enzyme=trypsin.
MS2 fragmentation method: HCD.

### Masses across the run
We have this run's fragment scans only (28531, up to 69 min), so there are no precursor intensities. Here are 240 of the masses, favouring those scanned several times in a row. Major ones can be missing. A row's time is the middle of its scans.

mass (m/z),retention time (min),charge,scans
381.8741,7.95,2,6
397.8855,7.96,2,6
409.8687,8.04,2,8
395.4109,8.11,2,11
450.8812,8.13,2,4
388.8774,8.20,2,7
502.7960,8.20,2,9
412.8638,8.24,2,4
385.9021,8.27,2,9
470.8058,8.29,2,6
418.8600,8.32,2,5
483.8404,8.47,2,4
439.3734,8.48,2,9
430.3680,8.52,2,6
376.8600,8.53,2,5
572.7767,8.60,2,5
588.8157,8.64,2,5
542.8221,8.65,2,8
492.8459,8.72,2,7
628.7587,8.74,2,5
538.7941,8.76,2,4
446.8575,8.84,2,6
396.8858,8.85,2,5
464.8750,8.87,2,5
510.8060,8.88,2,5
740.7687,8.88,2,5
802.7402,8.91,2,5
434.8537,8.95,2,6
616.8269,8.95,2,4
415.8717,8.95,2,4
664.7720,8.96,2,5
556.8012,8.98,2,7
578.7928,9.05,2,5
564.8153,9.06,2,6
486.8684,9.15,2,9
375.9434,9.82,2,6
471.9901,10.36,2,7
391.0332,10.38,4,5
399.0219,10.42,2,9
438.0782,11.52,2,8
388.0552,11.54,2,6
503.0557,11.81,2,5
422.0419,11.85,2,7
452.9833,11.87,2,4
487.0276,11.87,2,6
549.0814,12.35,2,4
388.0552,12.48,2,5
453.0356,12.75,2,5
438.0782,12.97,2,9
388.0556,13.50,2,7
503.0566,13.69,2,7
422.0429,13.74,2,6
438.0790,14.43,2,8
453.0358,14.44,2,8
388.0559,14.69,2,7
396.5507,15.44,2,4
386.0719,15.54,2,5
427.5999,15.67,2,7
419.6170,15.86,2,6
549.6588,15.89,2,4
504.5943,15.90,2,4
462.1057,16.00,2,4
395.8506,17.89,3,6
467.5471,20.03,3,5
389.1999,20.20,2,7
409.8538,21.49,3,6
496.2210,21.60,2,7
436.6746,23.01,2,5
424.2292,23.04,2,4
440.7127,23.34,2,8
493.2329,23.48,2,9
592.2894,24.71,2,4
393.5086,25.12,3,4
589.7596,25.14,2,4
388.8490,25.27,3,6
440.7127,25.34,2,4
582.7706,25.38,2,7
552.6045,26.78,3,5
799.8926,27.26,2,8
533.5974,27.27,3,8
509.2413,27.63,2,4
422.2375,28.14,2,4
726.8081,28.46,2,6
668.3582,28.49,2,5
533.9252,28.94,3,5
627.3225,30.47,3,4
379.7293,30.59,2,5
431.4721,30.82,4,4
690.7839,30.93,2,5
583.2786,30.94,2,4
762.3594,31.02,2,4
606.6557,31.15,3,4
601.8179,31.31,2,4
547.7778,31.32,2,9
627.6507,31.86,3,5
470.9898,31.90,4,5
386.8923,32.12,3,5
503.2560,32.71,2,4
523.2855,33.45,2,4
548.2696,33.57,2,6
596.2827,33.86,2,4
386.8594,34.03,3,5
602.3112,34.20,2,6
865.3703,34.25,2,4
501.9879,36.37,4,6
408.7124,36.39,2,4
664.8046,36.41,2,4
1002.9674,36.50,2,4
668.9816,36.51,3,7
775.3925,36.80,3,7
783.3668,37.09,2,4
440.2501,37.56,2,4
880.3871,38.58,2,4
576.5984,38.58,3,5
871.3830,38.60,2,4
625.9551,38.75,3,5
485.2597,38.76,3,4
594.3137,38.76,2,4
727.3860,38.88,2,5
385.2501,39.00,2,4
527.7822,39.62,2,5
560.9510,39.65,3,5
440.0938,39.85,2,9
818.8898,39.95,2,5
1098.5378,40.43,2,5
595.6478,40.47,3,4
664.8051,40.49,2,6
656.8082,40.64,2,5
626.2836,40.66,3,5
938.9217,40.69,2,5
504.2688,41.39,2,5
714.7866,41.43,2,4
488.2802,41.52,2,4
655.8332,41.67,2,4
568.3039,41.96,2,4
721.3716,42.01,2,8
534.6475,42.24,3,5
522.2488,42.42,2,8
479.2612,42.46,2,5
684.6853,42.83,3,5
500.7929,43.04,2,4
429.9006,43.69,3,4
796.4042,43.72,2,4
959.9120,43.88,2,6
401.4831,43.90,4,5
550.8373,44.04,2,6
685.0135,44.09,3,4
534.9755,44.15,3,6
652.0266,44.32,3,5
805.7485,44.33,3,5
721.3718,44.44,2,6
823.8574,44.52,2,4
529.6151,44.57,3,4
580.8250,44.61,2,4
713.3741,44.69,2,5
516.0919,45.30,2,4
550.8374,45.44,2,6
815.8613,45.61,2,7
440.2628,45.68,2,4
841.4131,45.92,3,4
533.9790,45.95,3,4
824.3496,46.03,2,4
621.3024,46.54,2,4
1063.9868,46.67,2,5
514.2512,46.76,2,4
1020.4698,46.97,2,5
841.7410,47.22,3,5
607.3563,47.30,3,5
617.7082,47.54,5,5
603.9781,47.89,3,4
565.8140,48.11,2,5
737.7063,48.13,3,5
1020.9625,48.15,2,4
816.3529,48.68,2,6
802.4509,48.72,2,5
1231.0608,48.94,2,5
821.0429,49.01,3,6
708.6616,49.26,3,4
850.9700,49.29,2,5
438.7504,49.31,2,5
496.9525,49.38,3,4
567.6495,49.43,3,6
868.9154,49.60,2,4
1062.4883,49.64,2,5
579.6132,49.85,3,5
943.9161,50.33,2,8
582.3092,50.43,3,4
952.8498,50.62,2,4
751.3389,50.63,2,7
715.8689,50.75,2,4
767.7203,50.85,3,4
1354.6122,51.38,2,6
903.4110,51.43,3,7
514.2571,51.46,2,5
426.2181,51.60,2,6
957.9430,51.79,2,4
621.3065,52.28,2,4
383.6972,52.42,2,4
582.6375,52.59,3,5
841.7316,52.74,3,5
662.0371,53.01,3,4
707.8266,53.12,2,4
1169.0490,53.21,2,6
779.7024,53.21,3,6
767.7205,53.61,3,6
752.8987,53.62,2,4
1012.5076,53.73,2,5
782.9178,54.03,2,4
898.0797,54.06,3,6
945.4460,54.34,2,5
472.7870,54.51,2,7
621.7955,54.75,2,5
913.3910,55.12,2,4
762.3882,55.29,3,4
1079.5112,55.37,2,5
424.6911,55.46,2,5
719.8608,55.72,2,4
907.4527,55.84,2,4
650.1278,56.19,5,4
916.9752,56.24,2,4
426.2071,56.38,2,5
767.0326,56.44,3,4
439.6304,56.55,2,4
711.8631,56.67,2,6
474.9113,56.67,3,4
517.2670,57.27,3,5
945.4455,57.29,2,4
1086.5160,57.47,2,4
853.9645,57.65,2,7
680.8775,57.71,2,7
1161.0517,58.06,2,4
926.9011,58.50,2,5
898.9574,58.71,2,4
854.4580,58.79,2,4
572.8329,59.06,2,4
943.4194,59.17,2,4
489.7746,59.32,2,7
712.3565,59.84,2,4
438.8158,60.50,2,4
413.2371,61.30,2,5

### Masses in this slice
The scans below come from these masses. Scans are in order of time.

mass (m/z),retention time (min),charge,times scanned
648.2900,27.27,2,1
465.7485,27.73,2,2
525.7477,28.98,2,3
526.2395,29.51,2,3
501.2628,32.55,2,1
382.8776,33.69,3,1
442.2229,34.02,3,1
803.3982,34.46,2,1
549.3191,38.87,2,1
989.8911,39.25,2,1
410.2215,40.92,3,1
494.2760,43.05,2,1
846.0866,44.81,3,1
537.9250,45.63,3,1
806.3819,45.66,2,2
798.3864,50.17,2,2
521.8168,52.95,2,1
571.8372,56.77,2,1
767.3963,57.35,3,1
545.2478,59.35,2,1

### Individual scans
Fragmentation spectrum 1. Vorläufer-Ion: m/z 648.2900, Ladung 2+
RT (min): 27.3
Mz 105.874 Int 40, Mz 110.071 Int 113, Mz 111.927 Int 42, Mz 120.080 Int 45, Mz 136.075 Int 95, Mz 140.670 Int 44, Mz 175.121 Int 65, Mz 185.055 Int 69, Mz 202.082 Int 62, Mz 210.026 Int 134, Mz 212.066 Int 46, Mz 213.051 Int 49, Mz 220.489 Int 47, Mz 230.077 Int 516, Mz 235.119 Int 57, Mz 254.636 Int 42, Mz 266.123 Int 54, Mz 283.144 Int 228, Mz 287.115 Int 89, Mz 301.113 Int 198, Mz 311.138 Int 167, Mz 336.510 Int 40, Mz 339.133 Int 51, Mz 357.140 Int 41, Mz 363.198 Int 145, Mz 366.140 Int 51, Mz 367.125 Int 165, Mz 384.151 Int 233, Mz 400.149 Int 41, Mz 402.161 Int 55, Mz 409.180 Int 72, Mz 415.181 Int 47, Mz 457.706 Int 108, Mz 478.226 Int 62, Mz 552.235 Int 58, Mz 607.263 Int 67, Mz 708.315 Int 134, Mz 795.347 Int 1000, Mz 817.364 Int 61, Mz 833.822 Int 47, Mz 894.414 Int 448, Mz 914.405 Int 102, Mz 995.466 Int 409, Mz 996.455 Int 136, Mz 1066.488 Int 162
Peak identities:
y1 175.12
y3 363.20
y4 478.23
y5 607.26
y6 708.32
y7 795.35
y8 894.41
y9 995.47
b2 230.08
b3 301.11
b4 402.16
b2-H2O 212.07
b2-NH3 213.05
b4-H2O 384.15
a2 202.08
Candidate peptides:
- DNATVSTEDTSR | firm

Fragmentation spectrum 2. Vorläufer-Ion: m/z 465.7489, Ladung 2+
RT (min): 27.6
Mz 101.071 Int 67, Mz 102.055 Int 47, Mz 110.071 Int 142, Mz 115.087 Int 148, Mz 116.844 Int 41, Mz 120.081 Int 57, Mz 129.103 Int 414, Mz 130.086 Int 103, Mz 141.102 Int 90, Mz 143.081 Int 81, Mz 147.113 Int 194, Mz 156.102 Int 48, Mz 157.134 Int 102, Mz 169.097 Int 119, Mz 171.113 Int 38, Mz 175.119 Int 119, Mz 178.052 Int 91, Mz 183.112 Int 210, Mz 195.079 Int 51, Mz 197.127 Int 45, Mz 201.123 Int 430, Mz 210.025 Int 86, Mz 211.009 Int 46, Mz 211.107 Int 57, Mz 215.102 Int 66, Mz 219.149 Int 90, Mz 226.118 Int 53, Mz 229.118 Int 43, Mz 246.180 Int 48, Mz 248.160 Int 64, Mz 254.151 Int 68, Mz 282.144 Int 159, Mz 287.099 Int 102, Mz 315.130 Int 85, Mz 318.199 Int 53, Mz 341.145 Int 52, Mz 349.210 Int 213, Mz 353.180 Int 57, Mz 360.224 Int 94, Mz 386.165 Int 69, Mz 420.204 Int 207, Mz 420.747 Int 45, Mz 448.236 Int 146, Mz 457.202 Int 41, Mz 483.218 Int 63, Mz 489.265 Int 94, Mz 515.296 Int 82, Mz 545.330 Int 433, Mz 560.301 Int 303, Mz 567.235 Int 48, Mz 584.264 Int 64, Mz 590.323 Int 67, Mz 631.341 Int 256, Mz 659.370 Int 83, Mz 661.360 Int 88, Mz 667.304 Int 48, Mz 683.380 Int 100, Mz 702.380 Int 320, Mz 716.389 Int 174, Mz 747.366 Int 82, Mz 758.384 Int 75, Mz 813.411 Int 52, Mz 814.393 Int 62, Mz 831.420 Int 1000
Peak identities:
y1 147.11
y2 248.16
y3 349.21
y5 545.33
y6 659.37
y7 716.39
y8 831.42
b2 215.10
b4 386.17
b5 483.22
y1-H2O 129.10
y1-NH3 130.09
y8-H2O 813.41
y8-NH3 814.39
internal N[Deamidated]GN 287.10
Candidate peptides:
- VN[Deamidated]GNPVTTK | firm

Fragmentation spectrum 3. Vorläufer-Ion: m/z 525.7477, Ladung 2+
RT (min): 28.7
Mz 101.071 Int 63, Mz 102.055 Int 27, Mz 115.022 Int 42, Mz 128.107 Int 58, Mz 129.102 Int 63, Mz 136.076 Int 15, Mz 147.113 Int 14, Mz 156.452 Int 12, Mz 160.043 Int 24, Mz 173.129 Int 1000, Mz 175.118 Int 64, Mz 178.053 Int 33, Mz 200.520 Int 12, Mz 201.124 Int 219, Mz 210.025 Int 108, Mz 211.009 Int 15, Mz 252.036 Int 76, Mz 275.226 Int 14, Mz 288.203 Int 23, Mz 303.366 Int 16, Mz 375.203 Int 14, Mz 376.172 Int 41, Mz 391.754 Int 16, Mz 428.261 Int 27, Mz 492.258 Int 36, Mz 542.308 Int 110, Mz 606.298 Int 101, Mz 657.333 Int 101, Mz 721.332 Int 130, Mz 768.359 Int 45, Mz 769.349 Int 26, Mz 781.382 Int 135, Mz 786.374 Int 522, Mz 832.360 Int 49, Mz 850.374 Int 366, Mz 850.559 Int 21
Peak identities:
y1 175.12
y2 288.20
y4 492.26
y5 606.30
y6 721.33
y7 850.37
b2 201.12
y4-CH4SO 428.26
y5-CH4SO 542.31
y6-CH4SO 657.33
y7-CH4SO 786.37
y7-H2O 832.36
a2 173.13
imm. E 102.06
Candidate peptides:
- TVEDNGM[Oxidation]LR | firm

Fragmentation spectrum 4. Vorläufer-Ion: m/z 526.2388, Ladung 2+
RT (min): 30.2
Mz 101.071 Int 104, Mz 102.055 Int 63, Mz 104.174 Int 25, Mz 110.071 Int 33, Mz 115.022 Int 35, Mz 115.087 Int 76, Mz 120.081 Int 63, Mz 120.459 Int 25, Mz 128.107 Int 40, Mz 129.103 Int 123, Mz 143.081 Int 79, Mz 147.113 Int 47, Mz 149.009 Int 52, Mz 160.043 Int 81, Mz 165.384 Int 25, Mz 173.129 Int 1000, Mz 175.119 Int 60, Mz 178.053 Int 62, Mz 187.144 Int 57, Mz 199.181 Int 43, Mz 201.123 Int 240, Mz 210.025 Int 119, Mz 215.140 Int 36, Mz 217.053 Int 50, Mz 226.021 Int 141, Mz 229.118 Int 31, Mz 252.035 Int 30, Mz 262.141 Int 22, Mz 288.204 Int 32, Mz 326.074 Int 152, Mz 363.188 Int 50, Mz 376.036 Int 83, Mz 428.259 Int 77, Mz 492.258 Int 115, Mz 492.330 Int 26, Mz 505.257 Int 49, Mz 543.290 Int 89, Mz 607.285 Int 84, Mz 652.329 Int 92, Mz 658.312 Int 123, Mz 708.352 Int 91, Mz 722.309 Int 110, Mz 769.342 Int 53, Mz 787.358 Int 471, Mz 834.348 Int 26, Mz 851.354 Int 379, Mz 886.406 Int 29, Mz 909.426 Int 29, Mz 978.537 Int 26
Compared with scan 3, the neutral mass is about 0.98 Da heavier. Recurring here: scan 3's b2, y1, y2 and y4. Shifted by that mass: that scan's y5 to 607.29, y6 to 722.31, y7 to 851.35.
Peak identities:
y1 175.12
y2 288.20
y4 492.26
y5 607.29
y6 722.31
y7 851.35
b2 201.12
y4-CH4SO 428.26
y5-CH4SO 543.29
y6-CH4SO 658.31
y7-CH4SO 787.36
a2 173.13
internal VE 229.12
imm. E 102.06
Candidate peptides:
- TVEDN[Deamidated]GM[Oxidation]LR | firm

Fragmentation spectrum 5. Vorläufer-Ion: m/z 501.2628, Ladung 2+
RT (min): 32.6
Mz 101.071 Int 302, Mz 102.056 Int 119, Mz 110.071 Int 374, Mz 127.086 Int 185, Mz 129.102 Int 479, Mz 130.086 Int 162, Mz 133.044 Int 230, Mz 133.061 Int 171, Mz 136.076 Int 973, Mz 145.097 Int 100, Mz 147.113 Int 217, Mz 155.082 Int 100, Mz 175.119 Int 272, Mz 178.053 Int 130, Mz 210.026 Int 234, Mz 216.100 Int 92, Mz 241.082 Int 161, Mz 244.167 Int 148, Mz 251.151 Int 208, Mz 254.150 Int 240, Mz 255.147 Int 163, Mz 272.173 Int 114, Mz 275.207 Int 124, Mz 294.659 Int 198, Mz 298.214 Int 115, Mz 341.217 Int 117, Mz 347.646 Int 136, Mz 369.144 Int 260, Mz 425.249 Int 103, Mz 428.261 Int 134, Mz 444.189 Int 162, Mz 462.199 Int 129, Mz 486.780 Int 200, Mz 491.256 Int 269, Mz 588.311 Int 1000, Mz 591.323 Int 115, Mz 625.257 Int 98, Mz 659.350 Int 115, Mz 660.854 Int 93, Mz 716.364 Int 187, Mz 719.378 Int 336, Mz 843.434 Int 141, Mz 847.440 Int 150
Peak identities:
y1 175.12
y2 272.17
y4 428.26
y5 591.32
y7 719.38
y8 847.44
b2 155.08
a2 127.09
a3 255.15
internal GVP 254.15
imm. Q 101.07
imm. Y 136.08
Candidate peptides:
- GPQGAYGVPR | firm

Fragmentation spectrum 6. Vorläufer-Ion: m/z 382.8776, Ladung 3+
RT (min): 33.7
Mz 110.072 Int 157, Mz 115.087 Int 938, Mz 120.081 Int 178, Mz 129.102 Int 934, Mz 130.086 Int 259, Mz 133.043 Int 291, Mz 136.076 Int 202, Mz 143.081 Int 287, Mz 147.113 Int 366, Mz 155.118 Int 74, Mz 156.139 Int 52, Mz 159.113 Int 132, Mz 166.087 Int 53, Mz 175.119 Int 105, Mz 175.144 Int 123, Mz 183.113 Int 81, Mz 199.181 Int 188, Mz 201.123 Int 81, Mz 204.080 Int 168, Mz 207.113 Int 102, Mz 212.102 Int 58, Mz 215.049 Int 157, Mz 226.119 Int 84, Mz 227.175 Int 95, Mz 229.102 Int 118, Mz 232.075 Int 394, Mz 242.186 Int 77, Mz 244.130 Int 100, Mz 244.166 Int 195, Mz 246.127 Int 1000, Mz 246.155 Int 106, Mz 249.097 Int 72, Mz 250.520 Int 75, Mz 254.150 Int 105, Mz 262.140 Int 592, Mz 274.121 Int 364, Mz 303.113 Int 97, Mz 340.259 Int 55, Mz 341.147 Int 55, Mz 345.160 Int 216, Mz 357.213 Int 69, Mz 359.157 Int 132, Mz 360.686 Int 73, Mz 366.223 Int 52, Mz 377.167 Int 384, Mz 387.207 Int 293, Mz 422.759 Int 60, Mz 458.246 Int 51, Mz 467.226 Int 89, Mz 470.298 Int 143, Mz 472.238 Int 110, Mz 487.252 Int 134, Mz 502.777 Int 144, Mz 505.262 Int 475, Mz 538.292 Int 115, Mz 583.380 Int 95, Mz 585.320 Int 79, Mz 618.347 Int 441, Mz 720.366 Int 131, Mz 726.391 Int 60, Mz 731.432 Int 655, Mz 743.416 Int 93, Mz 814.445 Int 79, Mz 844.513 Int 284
Peak identities:
y1 147.11
y2 262.14
y3 377.17
y4 505.26
y5 618.35
y6 731.43
y6²⁺ 366.22
y7 844.51
y7²⁺ 422.76
y8²⁺ 502.78
y9²⁺ 538.29
b2 143.08
b3 303.11
y1-H2O 129.10
y1-NH3 130.09
y2-H2O 244.13
y3-H2O 359.16
y4-H2O 487.25
y6-H2O²⁺ 357.21
a2 115.09
internal LL-CO 199.18
internal AC[Carbamidomethyl]-CO 204.08
internal LL 227.18
internal AC[Carbamidomethyl] 232.08
internal IK 242.19
internal C[Carbamidomethyl]L-CO 246.13
internal C[Carbamidomethyl]L 274.12
internal LLI 340.26
internal AC[Carbamidomethyl]L 345.16
internal C[Carbamidomethyl]LL 387.21
internal AC[Carbamidomethyl]LL 458.25
internal LIKD 470.30
internal IKDD 472.24
imm. C(cam) 133.04
Candidate peptides:
- AAC[Carbamidomethyl]LLIKDDK | firm

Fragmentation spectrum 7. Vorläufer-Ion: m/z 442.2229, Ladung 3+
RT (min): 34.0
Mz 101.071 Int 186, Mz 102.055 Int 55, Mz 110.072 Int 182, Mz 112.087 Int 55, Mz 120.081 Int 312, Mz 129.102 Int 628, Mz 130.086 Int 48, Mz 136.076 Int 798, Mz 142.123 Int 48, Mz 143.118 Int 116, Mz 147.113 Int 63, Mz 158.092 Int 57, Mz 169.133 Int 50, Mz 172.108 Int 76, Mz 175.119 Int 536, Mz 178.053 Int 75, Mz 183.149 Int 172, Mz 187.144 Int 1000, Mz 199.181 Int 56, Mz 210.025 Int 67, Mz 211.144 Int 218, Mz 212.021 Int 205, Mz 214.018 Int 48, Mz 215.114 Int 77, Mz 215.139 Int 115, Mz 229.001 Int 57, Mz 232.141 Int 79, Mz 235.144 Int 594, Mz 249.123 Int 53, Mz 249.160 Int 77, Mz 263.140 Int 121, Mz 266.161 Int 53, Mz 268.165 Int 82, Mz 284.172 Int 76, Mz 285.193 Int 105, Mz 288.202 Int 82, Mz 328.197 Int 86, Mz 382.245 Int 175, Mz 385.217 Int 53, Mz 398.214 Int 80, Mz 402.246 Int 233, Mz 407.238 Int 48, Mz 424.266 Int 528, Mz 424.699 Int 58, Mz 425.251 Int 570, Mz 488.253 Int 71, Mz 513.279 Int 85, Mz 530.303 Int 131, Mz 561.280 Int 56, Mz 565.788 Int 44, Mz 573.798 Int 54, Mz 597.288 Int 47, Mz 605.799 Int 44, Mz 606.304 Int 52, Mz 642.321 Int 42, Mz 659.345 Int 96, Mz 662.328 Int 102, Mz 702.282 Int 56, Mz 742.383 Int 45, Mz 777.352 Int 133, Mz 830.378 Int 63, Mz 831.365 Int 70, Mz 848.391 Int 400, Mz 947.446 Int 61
Peak identities:
y1 147.11
y2 284.17
y3 398.21
y4 561.28
y5 662.33
y6 777.35
y7 848.39
y7²⁺ 424.70
b2 215.14
y1-H2O 129.10
y1-NH3 130.09
y2-H2O 266.16
y7-H2O 830.38
y7-NH3 831.37
a2 187.14
imm. H 110.07
imm. Y 136.08
Candidate peptides:
- TLYVADTYNHK | firm

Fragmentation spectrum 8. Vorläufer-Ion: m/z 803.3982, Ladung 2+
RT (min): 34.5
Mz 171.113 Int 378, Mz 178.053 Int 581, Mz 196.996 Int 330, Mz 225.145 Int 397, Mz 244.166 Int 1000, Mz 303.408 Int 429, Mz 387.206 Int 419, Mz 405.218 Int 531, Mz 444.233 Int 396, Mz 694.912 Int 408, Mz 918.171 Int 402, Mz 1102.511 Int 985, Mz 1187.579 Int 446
Peak identities:
y2 244.17
y10 1102.51
b2 171.11
b4 405.22
b4-H2O 387.21
Candidate peptides:
- VASFVSNQANTQDPK | good

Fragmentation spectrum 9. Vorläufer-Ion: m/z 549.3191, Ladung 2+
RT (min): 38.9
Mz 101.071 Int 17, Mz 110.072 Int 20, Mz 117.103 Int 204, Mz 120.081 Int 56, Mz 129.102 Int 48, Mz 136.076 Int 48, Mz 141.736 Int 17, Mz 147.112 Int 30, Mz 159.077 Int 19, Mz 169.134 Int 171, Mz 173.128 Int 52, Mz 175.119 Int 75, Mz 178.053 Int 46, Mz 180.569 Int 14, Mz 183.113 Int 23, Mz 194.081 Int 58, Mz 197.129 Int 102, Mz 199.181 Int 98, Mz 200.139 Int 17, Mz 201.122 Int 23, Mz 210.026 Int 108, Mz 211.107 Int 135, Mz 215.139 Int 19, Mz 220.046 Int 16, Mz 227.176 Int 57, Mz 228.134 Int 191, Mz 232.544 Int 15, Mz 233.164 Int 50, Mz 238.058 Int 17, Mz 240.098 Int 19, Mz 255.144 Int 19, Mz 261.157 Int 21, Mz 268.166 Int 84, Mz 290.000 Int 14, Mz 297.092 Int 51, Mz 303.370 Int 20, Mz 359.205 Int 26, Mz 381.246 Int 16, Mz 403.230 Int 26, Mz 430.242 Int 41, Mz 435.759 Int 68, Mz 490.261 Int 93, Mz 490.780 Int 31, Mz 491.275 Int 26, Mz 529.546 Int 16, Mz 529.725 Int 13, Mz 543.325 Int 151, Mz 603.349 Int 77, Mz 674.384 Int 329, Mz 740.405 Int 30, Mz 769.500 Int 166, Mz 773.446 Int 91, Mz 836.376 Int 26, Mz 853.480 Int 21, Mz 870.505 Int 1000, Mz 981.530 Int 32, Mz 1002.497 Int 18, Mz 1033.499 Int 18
Peak identities:
y1 175.12
y3 403.23
y4 490.26
y5 603.35
y6 674.38
y7 773.45
y8 870.51
y8²⁺ 435.76
b2 228.13
y8-NH3 853.48
y9-NH3 981.53
y9-H2O²⁺ 490.78
y9-NH3²⁺ 491.28
b2-NH3 211.11
a2 200.14
internal PV-CO 169.13
internal IS-CO 173.13
internal IS-H2O 183.11
internal PV 197.13
internal IS 201.12
internal PVA 268.17
imm. Q 101.07
Candidate peptides:
- VQPVAISVER | firm

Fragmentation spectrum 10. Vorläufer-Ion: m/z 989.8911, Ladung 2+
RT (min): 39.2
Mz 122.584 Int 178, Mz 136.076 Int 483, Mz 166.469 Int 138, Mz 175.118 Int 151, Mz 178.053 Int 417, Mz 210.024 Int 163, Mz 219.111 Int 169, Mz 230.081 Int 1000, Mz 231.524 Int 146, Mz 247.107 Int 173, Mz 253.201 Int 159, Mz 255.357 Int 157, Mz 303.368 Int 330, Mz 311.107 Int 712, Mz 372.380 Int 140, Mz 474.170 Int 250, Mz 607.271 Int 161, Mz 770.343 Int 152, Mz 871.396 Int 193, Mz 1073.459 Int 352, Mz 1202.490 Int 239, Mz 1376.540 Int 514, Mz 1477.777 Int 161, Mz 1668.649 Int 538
Peak identities:
y1 175.12
y6 770.34
y7 871.40
y9 1073.46
y10 1202.49
y12 1376.54
y14 1668.65
b2 311.11
b3 474.17
b2-CH4SO 247.11
imm. Y 136.08
Candidate peptides:
- YM[Oxidation]YESSESDTYMETAR | firm

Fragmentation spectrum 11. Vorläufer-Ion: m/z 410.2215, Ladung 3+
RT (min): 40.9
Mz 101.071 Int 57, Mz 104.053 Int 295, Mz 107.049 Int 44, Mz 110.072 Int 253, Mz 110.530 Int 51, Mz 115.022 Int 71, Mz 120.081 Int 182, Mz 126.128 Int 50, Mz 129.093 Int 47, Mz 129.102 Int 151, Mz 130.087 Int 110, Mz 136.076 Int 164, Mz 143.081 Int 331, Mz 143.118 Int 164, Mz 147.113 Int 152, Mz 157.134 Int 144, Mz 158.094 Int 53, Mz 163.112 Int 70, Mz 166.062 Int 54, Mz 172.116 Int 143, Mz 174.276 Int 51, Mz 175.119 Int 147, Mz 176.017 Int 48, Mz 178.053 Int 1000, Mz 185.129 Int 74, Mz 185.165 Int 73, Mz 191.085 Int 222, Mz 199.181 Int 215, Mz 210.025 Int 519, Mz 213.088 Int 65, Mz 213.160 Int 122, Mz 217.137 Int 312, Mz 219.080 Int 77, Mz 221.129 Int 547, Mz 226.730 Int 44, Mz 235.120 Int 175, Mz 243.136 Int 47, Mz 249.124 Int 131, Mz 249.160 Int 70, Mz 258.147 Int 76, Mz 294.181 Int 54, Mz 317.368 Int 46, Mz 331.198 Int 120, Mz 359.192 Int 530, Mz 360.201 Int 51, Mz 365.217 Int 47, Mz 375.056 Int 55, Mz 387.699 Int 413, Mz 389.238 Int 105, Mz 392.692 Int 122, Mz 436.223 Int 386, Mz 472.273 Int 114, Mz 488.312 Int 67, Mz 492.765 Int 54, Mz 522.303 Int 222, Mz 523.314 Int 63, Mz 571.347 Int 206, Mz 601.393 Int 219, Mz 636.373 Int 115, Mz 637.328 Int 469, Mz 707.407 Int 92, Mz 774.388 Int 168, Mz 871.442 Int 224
Peak identities:
y1 175.12
y4 522.30
y5 637.33
y6 774.39
y6²⁺ 387.70
y7 871.44
y7²⁺ 436.22
y8²⁺ 492.77
y1-NH3 158.09
a2 217.14
imm. M 104.05
imm. H 110.07
imm. Y 136.08
Candidate peptides:
- MLIPHDAYIR | firm

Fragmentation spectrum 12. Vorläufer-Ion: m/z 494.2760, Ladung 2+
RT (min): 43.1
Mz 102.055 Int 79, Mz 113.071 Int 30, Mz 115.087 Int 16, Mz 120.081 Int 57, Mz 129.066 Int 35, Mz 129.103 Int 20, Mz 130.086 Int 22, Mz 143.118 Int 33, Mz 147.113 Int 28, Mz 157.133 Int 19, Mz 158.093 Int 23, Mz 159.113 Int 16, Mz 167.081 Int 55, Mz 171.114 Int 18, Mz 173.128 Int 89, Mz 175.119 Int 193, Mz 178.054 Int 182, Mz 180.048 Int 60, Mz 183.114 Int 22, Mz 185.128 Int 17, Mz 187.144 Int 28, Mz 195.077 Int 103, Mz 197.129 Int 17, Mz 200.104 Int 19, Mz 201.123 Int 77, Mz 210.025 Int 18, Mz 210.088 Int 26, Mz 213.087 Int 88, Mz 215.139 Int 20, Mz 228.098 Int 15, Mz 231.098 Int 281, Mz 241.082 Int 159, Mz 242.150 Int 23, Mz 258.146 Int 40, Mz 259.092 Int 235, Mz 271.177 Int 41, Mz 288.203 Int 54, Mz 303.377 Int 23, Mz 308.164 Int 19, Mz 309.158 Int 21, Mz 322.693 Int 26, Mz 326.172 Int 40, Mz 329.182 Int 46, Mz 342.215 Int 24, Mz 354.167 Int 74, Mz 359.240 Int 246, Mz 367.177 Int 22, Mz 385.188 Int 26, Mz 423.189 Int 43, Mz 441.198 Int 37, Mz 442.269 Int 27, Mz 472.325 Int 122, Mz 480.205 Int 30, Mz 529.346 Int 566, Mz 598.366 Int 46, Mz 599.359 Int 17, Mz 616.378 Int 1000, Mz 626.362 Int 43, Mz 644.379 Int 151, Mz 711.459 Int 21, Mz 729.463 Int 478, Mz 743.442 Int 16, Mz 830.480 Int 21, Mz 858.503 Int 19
Peak identities:
y1 175.12
y2 288.20
y3 359.24
y4 472.33
y5 529.35
y6 616.38
y7 729.46
y8 858.50
b2 259.09
y1-NH3 158.09
y2-NH3 271.18
y3-NH3 342.22
y6-H2O 598.37
y7-H2O 711.46
b2-H2O 241.08
b3-H2O 354.17
b4-H2O 441.20
a1 102.06
a2 231.10
internal GL-CO 143.12
internal LA-CO 157.13
internal GL 171.11
internal LS-CO 173.13
internal LS-H2O 183.11
internal LA 185.13
internal LS 201.12
internal GLA 242.15
internal LSG 258.15
internal SGLA 329.18
Candidate peptides:
- EELSGLAIR | firm

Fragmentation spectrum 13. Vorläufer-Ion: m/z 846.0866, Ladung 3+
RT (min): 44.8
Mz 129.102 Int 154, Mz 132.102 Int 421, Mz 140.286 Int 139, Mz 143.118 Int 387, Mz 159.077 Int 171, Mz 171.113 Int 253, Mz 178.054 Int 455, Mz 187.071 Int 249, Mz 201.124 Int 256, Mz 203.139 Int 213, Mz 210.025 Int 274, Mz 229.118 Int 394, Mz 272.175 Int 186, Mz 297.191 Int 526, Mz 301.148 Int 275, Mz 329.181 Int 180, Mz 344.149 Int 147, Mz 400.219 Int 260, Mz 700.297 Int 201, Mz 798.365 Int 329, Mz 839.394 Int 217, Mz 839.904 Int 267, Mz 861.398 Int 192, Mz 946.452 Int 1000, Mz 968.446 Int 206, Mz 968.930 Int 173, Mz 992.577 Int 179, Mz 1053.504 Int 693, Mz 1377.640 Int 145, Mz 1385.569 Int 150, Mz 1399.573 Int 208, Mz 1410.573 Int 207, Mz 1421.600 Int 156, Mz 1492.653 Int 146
Peak identities:
y1 132.10
y2 203.14
b2 171.11
b4 329.18
b5 400.22
b11 992.58
b19²⁺ 946.45
b21²⁺ 1053.50
a2 143.12
internal SA 159.08
internal DA 187.07
internal DI-CO 201.12
internal DI 229.12
internal PAK 297.19
Candidate peptides:
- AVSAAPAKPAKPQDDDDVDVDIDAI | good

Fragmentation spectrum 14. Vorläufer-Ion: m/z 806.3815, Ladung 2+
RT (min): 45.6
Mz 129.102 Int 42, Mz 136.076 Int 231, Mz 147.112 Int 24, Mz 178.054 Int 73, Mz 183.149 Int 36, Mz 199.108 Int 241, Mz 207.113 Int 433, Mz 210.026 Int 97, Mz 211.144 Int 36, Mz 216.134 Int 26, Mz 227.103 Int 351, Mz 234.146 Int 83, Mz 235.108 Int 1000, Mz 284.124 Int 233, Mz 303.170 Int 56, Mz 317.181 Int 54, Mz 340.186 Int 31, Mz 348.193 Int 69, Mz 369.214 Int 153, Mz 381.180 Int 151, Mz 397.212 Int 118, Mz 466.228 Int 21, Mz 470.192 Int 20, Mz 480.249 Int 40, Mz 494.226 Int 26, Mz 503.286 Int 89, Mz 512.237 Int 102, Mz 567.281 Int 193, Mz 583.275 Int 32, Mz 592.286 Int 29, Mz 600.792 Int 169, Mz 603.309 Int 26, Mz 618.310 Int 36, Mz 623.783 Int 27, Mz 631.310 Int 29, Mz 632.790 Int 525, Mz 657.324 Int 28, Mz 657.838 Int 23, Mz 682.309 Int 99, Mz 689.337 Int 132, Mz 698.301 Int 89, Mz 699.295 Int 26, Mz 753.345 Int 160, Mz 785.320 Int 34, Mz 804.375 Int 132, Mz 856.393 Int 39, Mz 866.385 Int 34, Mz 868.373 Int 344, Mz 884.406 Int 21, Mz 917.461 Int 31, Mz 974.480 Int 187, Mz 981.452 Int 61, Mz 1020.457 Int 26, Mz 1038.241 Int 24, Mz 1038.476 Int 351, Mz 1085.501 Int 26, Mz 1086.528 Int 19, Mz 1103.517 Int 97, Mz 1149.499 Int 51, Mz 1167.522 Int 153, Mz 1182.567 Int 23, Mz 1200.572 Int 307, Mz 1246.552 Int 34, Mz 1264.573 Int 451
Peak identities:
y1 147.11
y2 234.15
y3 381.18
y4 480.25
y5 567.28
y6 682.31
y7 753.35
y8 868.37
y9 981.45
y10 1038.48
y11 1167.52
y12 1264.57
y12²⁺ 632.79
y13²⁺ 689.34
b2 235.11
b3 348.19
b6 631.31
y1-H2O 129.10
y2-H2O 216.13
y3-CH4SO 317.18
y5-CH4SO 503.29
y6-CH4SO 618.31
y8-CH4SO 804.38
y9-CH4SO 917.46
y10-CH4SO 974.48
y10-H2O 1020.46
y11-CH4SO 1103.52
y11-H2O 1149.50
y12-CH4SO 1200.57
y12-H2O 1246.55
y12-CH4SO²⁺ 600.79
y12-H2O²⁺ 623.78
a2 207.11
internal LP-CO 183.15
internal PE-CO 199.11
internal LP 211.14
internal PE 227.10
internal PEG 284.12
internal LPE 340.19
internal LPEG 397.21
internal PEGID 512.24
internal PEGIDA 583.28
imm. Y 136.08
Candidate peptides:
- YALPEGIDADSVM[Oxidation]SK | firm

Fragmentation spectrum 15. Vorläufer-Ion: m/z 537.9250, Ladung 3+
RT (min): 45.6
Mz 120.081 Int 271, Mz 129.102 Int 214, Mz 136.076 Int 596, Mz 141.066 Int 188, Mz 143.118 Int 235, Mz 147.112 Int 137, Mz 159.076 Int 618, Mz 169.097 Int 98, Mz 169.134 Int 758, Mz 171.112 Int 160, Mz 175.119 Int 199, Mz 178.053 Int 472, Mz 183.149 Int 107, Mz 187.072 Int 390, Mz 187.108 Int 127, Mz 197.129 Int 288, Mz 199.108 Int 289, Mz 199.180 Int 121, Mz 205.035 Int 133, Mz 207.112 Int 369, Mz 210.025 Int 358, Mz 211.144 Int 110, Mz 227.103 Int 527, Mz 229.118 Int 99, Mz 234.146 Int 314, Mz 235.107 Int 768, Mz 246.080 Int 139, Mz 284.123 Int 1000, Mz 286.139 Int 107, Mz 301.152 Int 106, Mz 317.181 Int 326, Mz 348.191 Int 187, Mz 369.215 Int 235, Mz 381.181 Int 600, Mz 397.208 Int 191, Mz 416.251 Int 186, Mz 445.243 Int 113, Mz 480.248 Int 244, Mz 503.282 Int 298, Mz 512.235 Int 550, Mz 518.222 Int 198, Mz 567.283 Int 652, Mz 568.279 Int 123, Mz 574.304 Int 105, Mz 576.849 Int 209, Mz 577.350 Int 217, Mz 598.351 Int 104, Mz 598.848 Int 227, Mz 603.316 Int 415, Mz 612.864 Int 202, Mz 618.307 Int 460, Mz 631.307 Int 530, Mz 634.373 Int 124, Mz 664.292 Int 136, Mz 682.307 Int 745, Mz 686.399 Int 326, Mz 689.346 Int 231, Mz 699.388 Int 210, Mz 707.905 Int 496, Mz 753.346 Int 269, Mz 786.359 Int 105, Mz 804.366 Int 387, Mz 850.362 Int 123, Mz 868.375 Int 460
The same neutral mass as scan 14, at another charge and at about the same time. Recurring here: scan 14's y1, y2, y3, y4, y5, y6, y7 and y8.
Peak identities:
y1 147.11
y2 234.15
y3 381.18
y4 480.25
y5 567.28
y6 682.31
y7 753.35
y8 868.38
b2 235.11
b3 348.19
b4 445.24
b6 631.31
y1-H2O 129.10
y3-CH4SO 317.18
y4-CH4SO 416.25
y5-CH4SO 503.28
y6-CH4SO 618.31
y6-H2O 664.29
y7-CH4SO 689.35
y8-H2O 850.36
a2 207.11
a6 603.32
internal PEG 284.12
internal GID 286.14
internal LPEG 397.21
internal PEGID 512.24
imm. Y 136.08
Candidate peptides:
- YALPEGIDADSVM[Oxidation]SK | firm

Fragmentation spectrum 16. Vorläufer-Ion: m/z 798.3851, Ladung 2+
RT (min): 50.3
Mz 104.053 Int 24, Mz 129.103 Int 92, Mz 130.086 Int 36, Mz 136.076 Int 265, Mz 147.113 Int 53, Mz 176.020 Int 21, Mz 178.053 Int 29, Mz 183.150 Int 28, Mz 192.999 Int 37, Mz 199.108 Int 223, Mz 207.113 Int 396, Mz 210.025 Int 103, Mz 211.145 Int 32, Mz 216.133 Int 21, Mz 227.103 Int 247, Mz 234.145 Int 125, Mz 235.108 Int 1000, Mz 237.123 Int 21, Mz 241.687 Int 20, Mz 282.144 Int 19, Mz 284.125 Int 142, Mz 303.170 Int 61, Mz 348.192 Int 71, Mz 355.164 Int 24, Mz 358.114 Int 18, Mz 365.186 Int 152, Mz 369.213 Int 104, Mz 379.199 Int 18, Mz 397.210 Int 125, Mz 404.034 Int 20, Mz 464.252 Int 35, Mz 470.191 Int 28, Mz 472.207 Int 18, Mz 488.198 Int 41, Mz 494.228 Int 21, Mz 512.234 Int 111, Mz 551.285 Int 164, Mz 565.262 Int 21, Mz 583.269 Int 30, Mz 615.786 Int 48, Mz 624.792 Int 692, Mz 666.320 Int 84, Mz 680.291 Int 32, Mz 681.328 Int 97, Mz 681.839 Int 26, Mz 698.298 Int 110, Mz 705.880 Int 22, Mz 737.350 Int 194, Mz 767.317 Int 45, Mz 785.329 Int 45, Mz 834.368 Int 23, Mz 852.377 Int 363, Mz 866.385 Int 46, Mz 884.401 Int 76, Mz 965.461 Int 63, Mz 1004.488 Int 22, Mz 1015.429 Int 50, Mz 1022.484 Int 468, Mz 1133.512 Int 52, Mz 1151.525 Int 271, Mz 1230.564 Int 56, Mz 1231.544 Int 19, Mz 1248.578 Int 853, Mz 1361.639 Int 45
Against scan 14, the neutral mass is about 15.99 Da lighter. Recurring here: that scan's b2, b3, y1 and y2. Moved by the same mass: that scan's y3 to 365.19, y4 to 464.25, y5 to 551.29, y7 to 737.35, y8 to 852.38.
Peak identities:
y1 147.11
y2 234.15
y3 365.19
y4 464.25
y5 551.29
y7 737.35
y8 852.38
y9 965.46
y10 1022.48
y11 1151.53
y12 1248.58
y12²⁺ 624.79
y13²⁺ 681.33
b2 235.11
b3 348.19
y1-H2O 129.10
y1-NH3 130.09
y2-H2O 216.13
y8-H2O 834.37
y11-H2O 1133.51
y12-H2O 1230.56
y12-NH3 1231.54
y12-H2O²⁺ 615.79
a2 207.11
internal LP-CO 183.15
internal PE-CO 199.11
internal LP 211.15
internal PE 227.10
internal PEG 284.13
internal LPEG 397.21
internal PEGID 512.23
internal PEGIDA 583.27
imm. M 104.05
imm. Y 136.08
Candidate peptides:
- YALPEGIDADSVMSK | firm

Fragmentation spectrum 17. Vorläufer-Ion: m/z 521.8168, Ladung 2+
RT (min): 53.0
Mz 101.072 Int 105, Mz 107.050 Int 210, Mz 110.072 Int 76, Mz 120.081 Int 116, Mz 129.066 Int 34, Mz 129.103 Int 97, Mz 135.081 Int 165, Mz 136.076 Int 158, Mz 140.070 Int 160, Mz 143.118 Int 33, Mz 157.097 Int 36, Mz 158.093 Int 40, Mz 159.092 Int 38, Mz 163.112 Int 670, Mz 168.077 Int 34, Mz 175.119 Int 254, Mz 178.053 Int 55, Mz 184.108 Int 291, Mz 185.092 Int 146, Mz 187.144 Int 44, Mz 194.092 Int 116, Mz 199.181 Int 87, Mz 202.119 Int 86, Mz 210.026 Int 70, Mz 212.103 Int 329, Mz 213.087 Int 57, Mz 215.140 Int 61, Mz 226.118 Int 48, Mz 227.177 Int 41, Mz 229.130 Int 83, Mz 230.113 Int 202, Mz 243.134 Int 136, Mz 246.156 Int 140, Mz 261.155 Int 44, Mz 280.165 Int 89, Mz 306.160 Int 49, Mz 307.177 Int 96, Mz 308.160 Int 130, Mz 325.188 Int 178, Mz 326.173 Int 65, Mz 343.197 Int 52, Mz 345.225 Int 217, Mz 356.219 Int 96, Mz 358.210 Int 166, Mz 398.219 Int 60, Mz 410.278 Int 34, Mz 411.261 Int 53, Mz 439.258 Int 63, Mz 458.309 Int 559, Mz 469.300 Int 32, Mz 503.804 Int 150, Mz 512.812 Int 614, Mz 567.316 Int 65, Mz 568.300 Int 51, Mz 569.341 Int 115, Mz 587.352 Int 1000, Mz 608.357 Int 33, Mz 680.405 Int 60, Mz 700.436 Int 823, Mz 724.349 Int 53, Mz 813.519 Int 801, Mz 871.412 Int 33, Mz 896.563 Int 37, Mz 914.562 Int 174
Peak identities:
y1 175.12
y2 246.16
y3 345.23
y4 458.31
y5 587.35
y6 700.44
y7 813.52
y8 914.56
b2 230.11
b3 343.20
y1-NH3 158.09
y2-NH3 229.13
y5-H2O 569.34
y8-H2O 896.56
b2-H2O 212.10
b2-NH3 213.09
b3-H2O 325.19
b3-NH3 326.17
b4-NH3 439.26
b5-H2O 567.32
b5-NH3 568.30
b6-H2O 680.41
a1 101.07
a2 202.12
parent-H2O²⁺ 512.81
internal TL-CO 187.14
internal LL-CO 199.18
internal TL 215.14
internal LL 227.18
internal LE 243.13
internal LLE 356.22
internal LLEL 469.30
Candidate peptides:
- QTLLELVAR | firm

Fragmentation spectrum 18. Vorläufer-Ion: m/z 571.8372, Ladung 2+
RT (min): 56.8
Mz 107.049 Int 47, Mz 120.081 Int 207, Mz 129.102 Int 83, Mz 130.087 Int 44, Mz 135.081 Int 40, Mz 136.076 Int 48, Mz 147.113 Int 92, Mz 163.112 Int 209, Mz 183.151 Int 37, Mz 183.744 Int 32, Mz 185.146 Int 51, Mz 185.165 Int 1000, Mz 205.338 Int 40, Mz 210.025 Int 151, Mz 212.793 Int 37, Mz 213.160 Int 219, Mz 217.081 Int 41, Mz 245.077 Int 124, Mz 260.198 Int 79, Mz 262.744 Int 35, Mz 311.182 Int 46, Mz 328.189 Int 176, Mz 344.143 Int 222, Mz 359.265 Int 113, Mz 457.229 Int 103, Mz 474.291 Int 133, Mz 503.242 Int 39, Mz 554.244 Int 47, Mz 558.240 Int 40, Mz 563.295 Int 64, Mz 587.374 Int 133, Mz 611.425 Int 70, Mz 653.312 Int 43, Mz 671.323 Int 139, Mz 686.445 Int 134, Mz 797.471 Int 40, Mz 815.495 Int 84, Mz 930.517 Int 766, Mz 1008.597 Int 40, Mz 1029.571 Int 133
Peak identities:
y1 147.11
y2 260.20
y3 359.27
y4 474.29
y5 587.37
y6 686.45
y7 815.50
y8 930.52
y9 1029.57
b2 213.16
b3 328.19
b4 457.23
y1-H2O 129.10
y1-NH3 130.09
y7-H2O 797.47
a2 185.17
internal DE-CO 217.08
internal DE 245.08
internal VDE 344.14
Candidate peptides:
- LVDEVLDVLK | firm

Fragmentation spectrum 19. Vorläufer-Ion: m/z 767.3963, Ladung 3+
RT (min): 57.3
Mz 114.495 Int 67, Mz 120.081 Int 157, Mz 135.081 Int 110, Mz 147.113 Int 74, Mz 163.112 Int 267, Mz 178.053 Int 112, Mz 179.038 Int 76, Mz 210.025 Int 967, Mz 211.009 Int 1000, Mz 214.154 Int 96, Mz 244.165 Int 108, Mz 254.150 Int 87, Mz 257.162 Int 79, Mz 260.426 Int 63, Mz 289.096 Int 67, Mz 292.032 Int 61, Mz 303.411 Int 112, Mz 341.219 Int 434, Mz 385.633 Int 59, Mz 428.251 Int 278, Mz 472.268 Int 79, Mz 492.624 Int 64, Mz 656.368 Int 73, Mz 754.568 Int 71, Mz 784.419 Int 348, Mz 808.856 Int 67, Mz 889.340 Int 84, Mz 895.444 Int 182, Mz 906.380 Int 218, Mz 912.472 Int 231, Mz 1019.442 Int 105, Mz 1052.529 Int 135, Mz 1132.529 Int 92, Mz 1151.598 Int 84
Peak identities:
y1 147.11
y2 244.17
y3 341.22
y4 428.25
y6 656.37
y8 784.42
b3 289.10
b8 906.38
b9 1019.44
b10 1132.53
y9-H2O 895.44
y10-NH3 1052.53
y11-NH3 1151.60
b8-NH3 889.34
imm. F 120.08
Candidate peptides:
- AC[Carbamidomethyl]GLNFQDLIVRQ[Deamidated]GAIDSPPK | speculative
- AC[Carbamidomethyl]GLN[Deamidated]FQDLIVRQGAIDSPPK | speculative
- AC[Carbamidomethyl]GLNFQDLIVRQGAIDSPPK isolated at M+1 | speculative
- AC[Carbamidomethyl]GLNFQ[Deamidated]DLIVRQGAIDSPPK | speculative

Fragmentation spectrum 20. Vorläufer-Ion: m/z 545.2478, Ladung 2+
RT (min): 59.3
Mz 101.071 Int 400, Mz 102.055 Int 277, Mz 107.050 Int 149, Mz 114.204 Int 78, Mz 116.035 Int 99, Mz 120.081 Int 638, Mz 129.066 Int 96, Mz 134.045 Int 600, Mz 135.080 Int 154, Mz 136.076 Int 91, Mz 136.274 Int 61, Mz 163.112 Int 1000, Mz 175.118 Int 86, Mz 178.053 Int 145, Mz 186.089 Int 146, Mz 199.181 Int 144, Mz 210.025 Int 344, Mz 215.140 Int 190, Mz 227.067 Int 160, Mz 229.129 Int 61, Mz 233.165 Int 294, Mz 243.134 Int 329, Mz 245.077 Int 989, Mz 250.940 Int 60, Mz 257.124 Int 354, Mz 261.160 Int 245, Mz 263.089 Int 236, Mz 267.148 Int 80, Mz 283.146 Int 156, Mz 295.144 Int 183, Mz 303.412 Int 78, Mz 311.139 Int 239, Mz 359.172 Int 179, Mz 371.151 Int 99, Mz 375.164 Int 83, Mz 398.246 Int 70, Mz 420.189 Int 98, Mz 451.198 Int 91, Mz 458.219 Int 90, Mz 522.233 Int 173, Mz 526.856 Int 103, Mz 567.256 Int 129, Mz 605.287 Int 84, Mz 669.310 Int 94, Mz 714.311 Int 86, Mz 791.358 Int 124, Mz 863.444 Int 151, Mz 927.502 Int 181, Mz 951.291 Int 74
Peak identities:
y1 134.05
y2 263.09
b2 129.07
b3 257.12
b4 420.19
b5 567.26
b6 714.31
y1-H2O 116.04
y2-H2O 245.08
a2 101.07
a3 229.13
imm. E 102.06
imm. F 120.08
imm. Y 136.08
Candidate peptides:
- AGQYFFLED | firm

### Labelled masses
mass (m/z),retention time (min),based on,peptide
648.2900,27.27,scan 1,DNATVSTEDTSR
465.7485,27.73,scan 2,VN[Deamidated]GNPVTTK
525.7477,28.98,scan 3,TVEDNGM[Oxidation]LR
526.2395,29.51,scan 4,TVEDN[Deamidated]GM[Oxidation]LR
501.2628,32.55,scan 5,GPQGAYGVPR
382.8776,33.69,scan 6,AAC[Carbamidomethyl]LLIKDDK
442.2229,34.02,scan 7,TLYVADTYNHK
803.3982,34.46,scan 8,VASFVSNQANTQDPK
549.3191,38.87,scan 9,VQPVAISVER
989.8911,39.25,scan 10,YM[Oxidation]YESSESDTYMETAR
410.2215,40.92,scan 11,MLIPHDAYIR
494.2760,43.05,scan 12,EELSGLAIR
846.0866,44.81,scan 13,AVSAAPAKPAKPQDDDDVDVDIDAI
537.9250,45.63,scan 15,YALPEGIDADSVM[Oxidation]SK
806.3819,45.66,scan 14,YALPEGIDADSVM[Oxidation]SK
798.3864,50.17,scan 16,YALPEGIDADSVMSK
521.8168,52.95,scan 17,QTLLELVAR
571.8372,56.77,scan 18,LVDEVLDVLK
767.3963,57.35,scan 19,AC[Carbamidomethyl]GLNFQDLIVRQ[Deamidated]GAIDSPPK (uncertain)
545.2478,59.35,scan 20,AGQYFFLED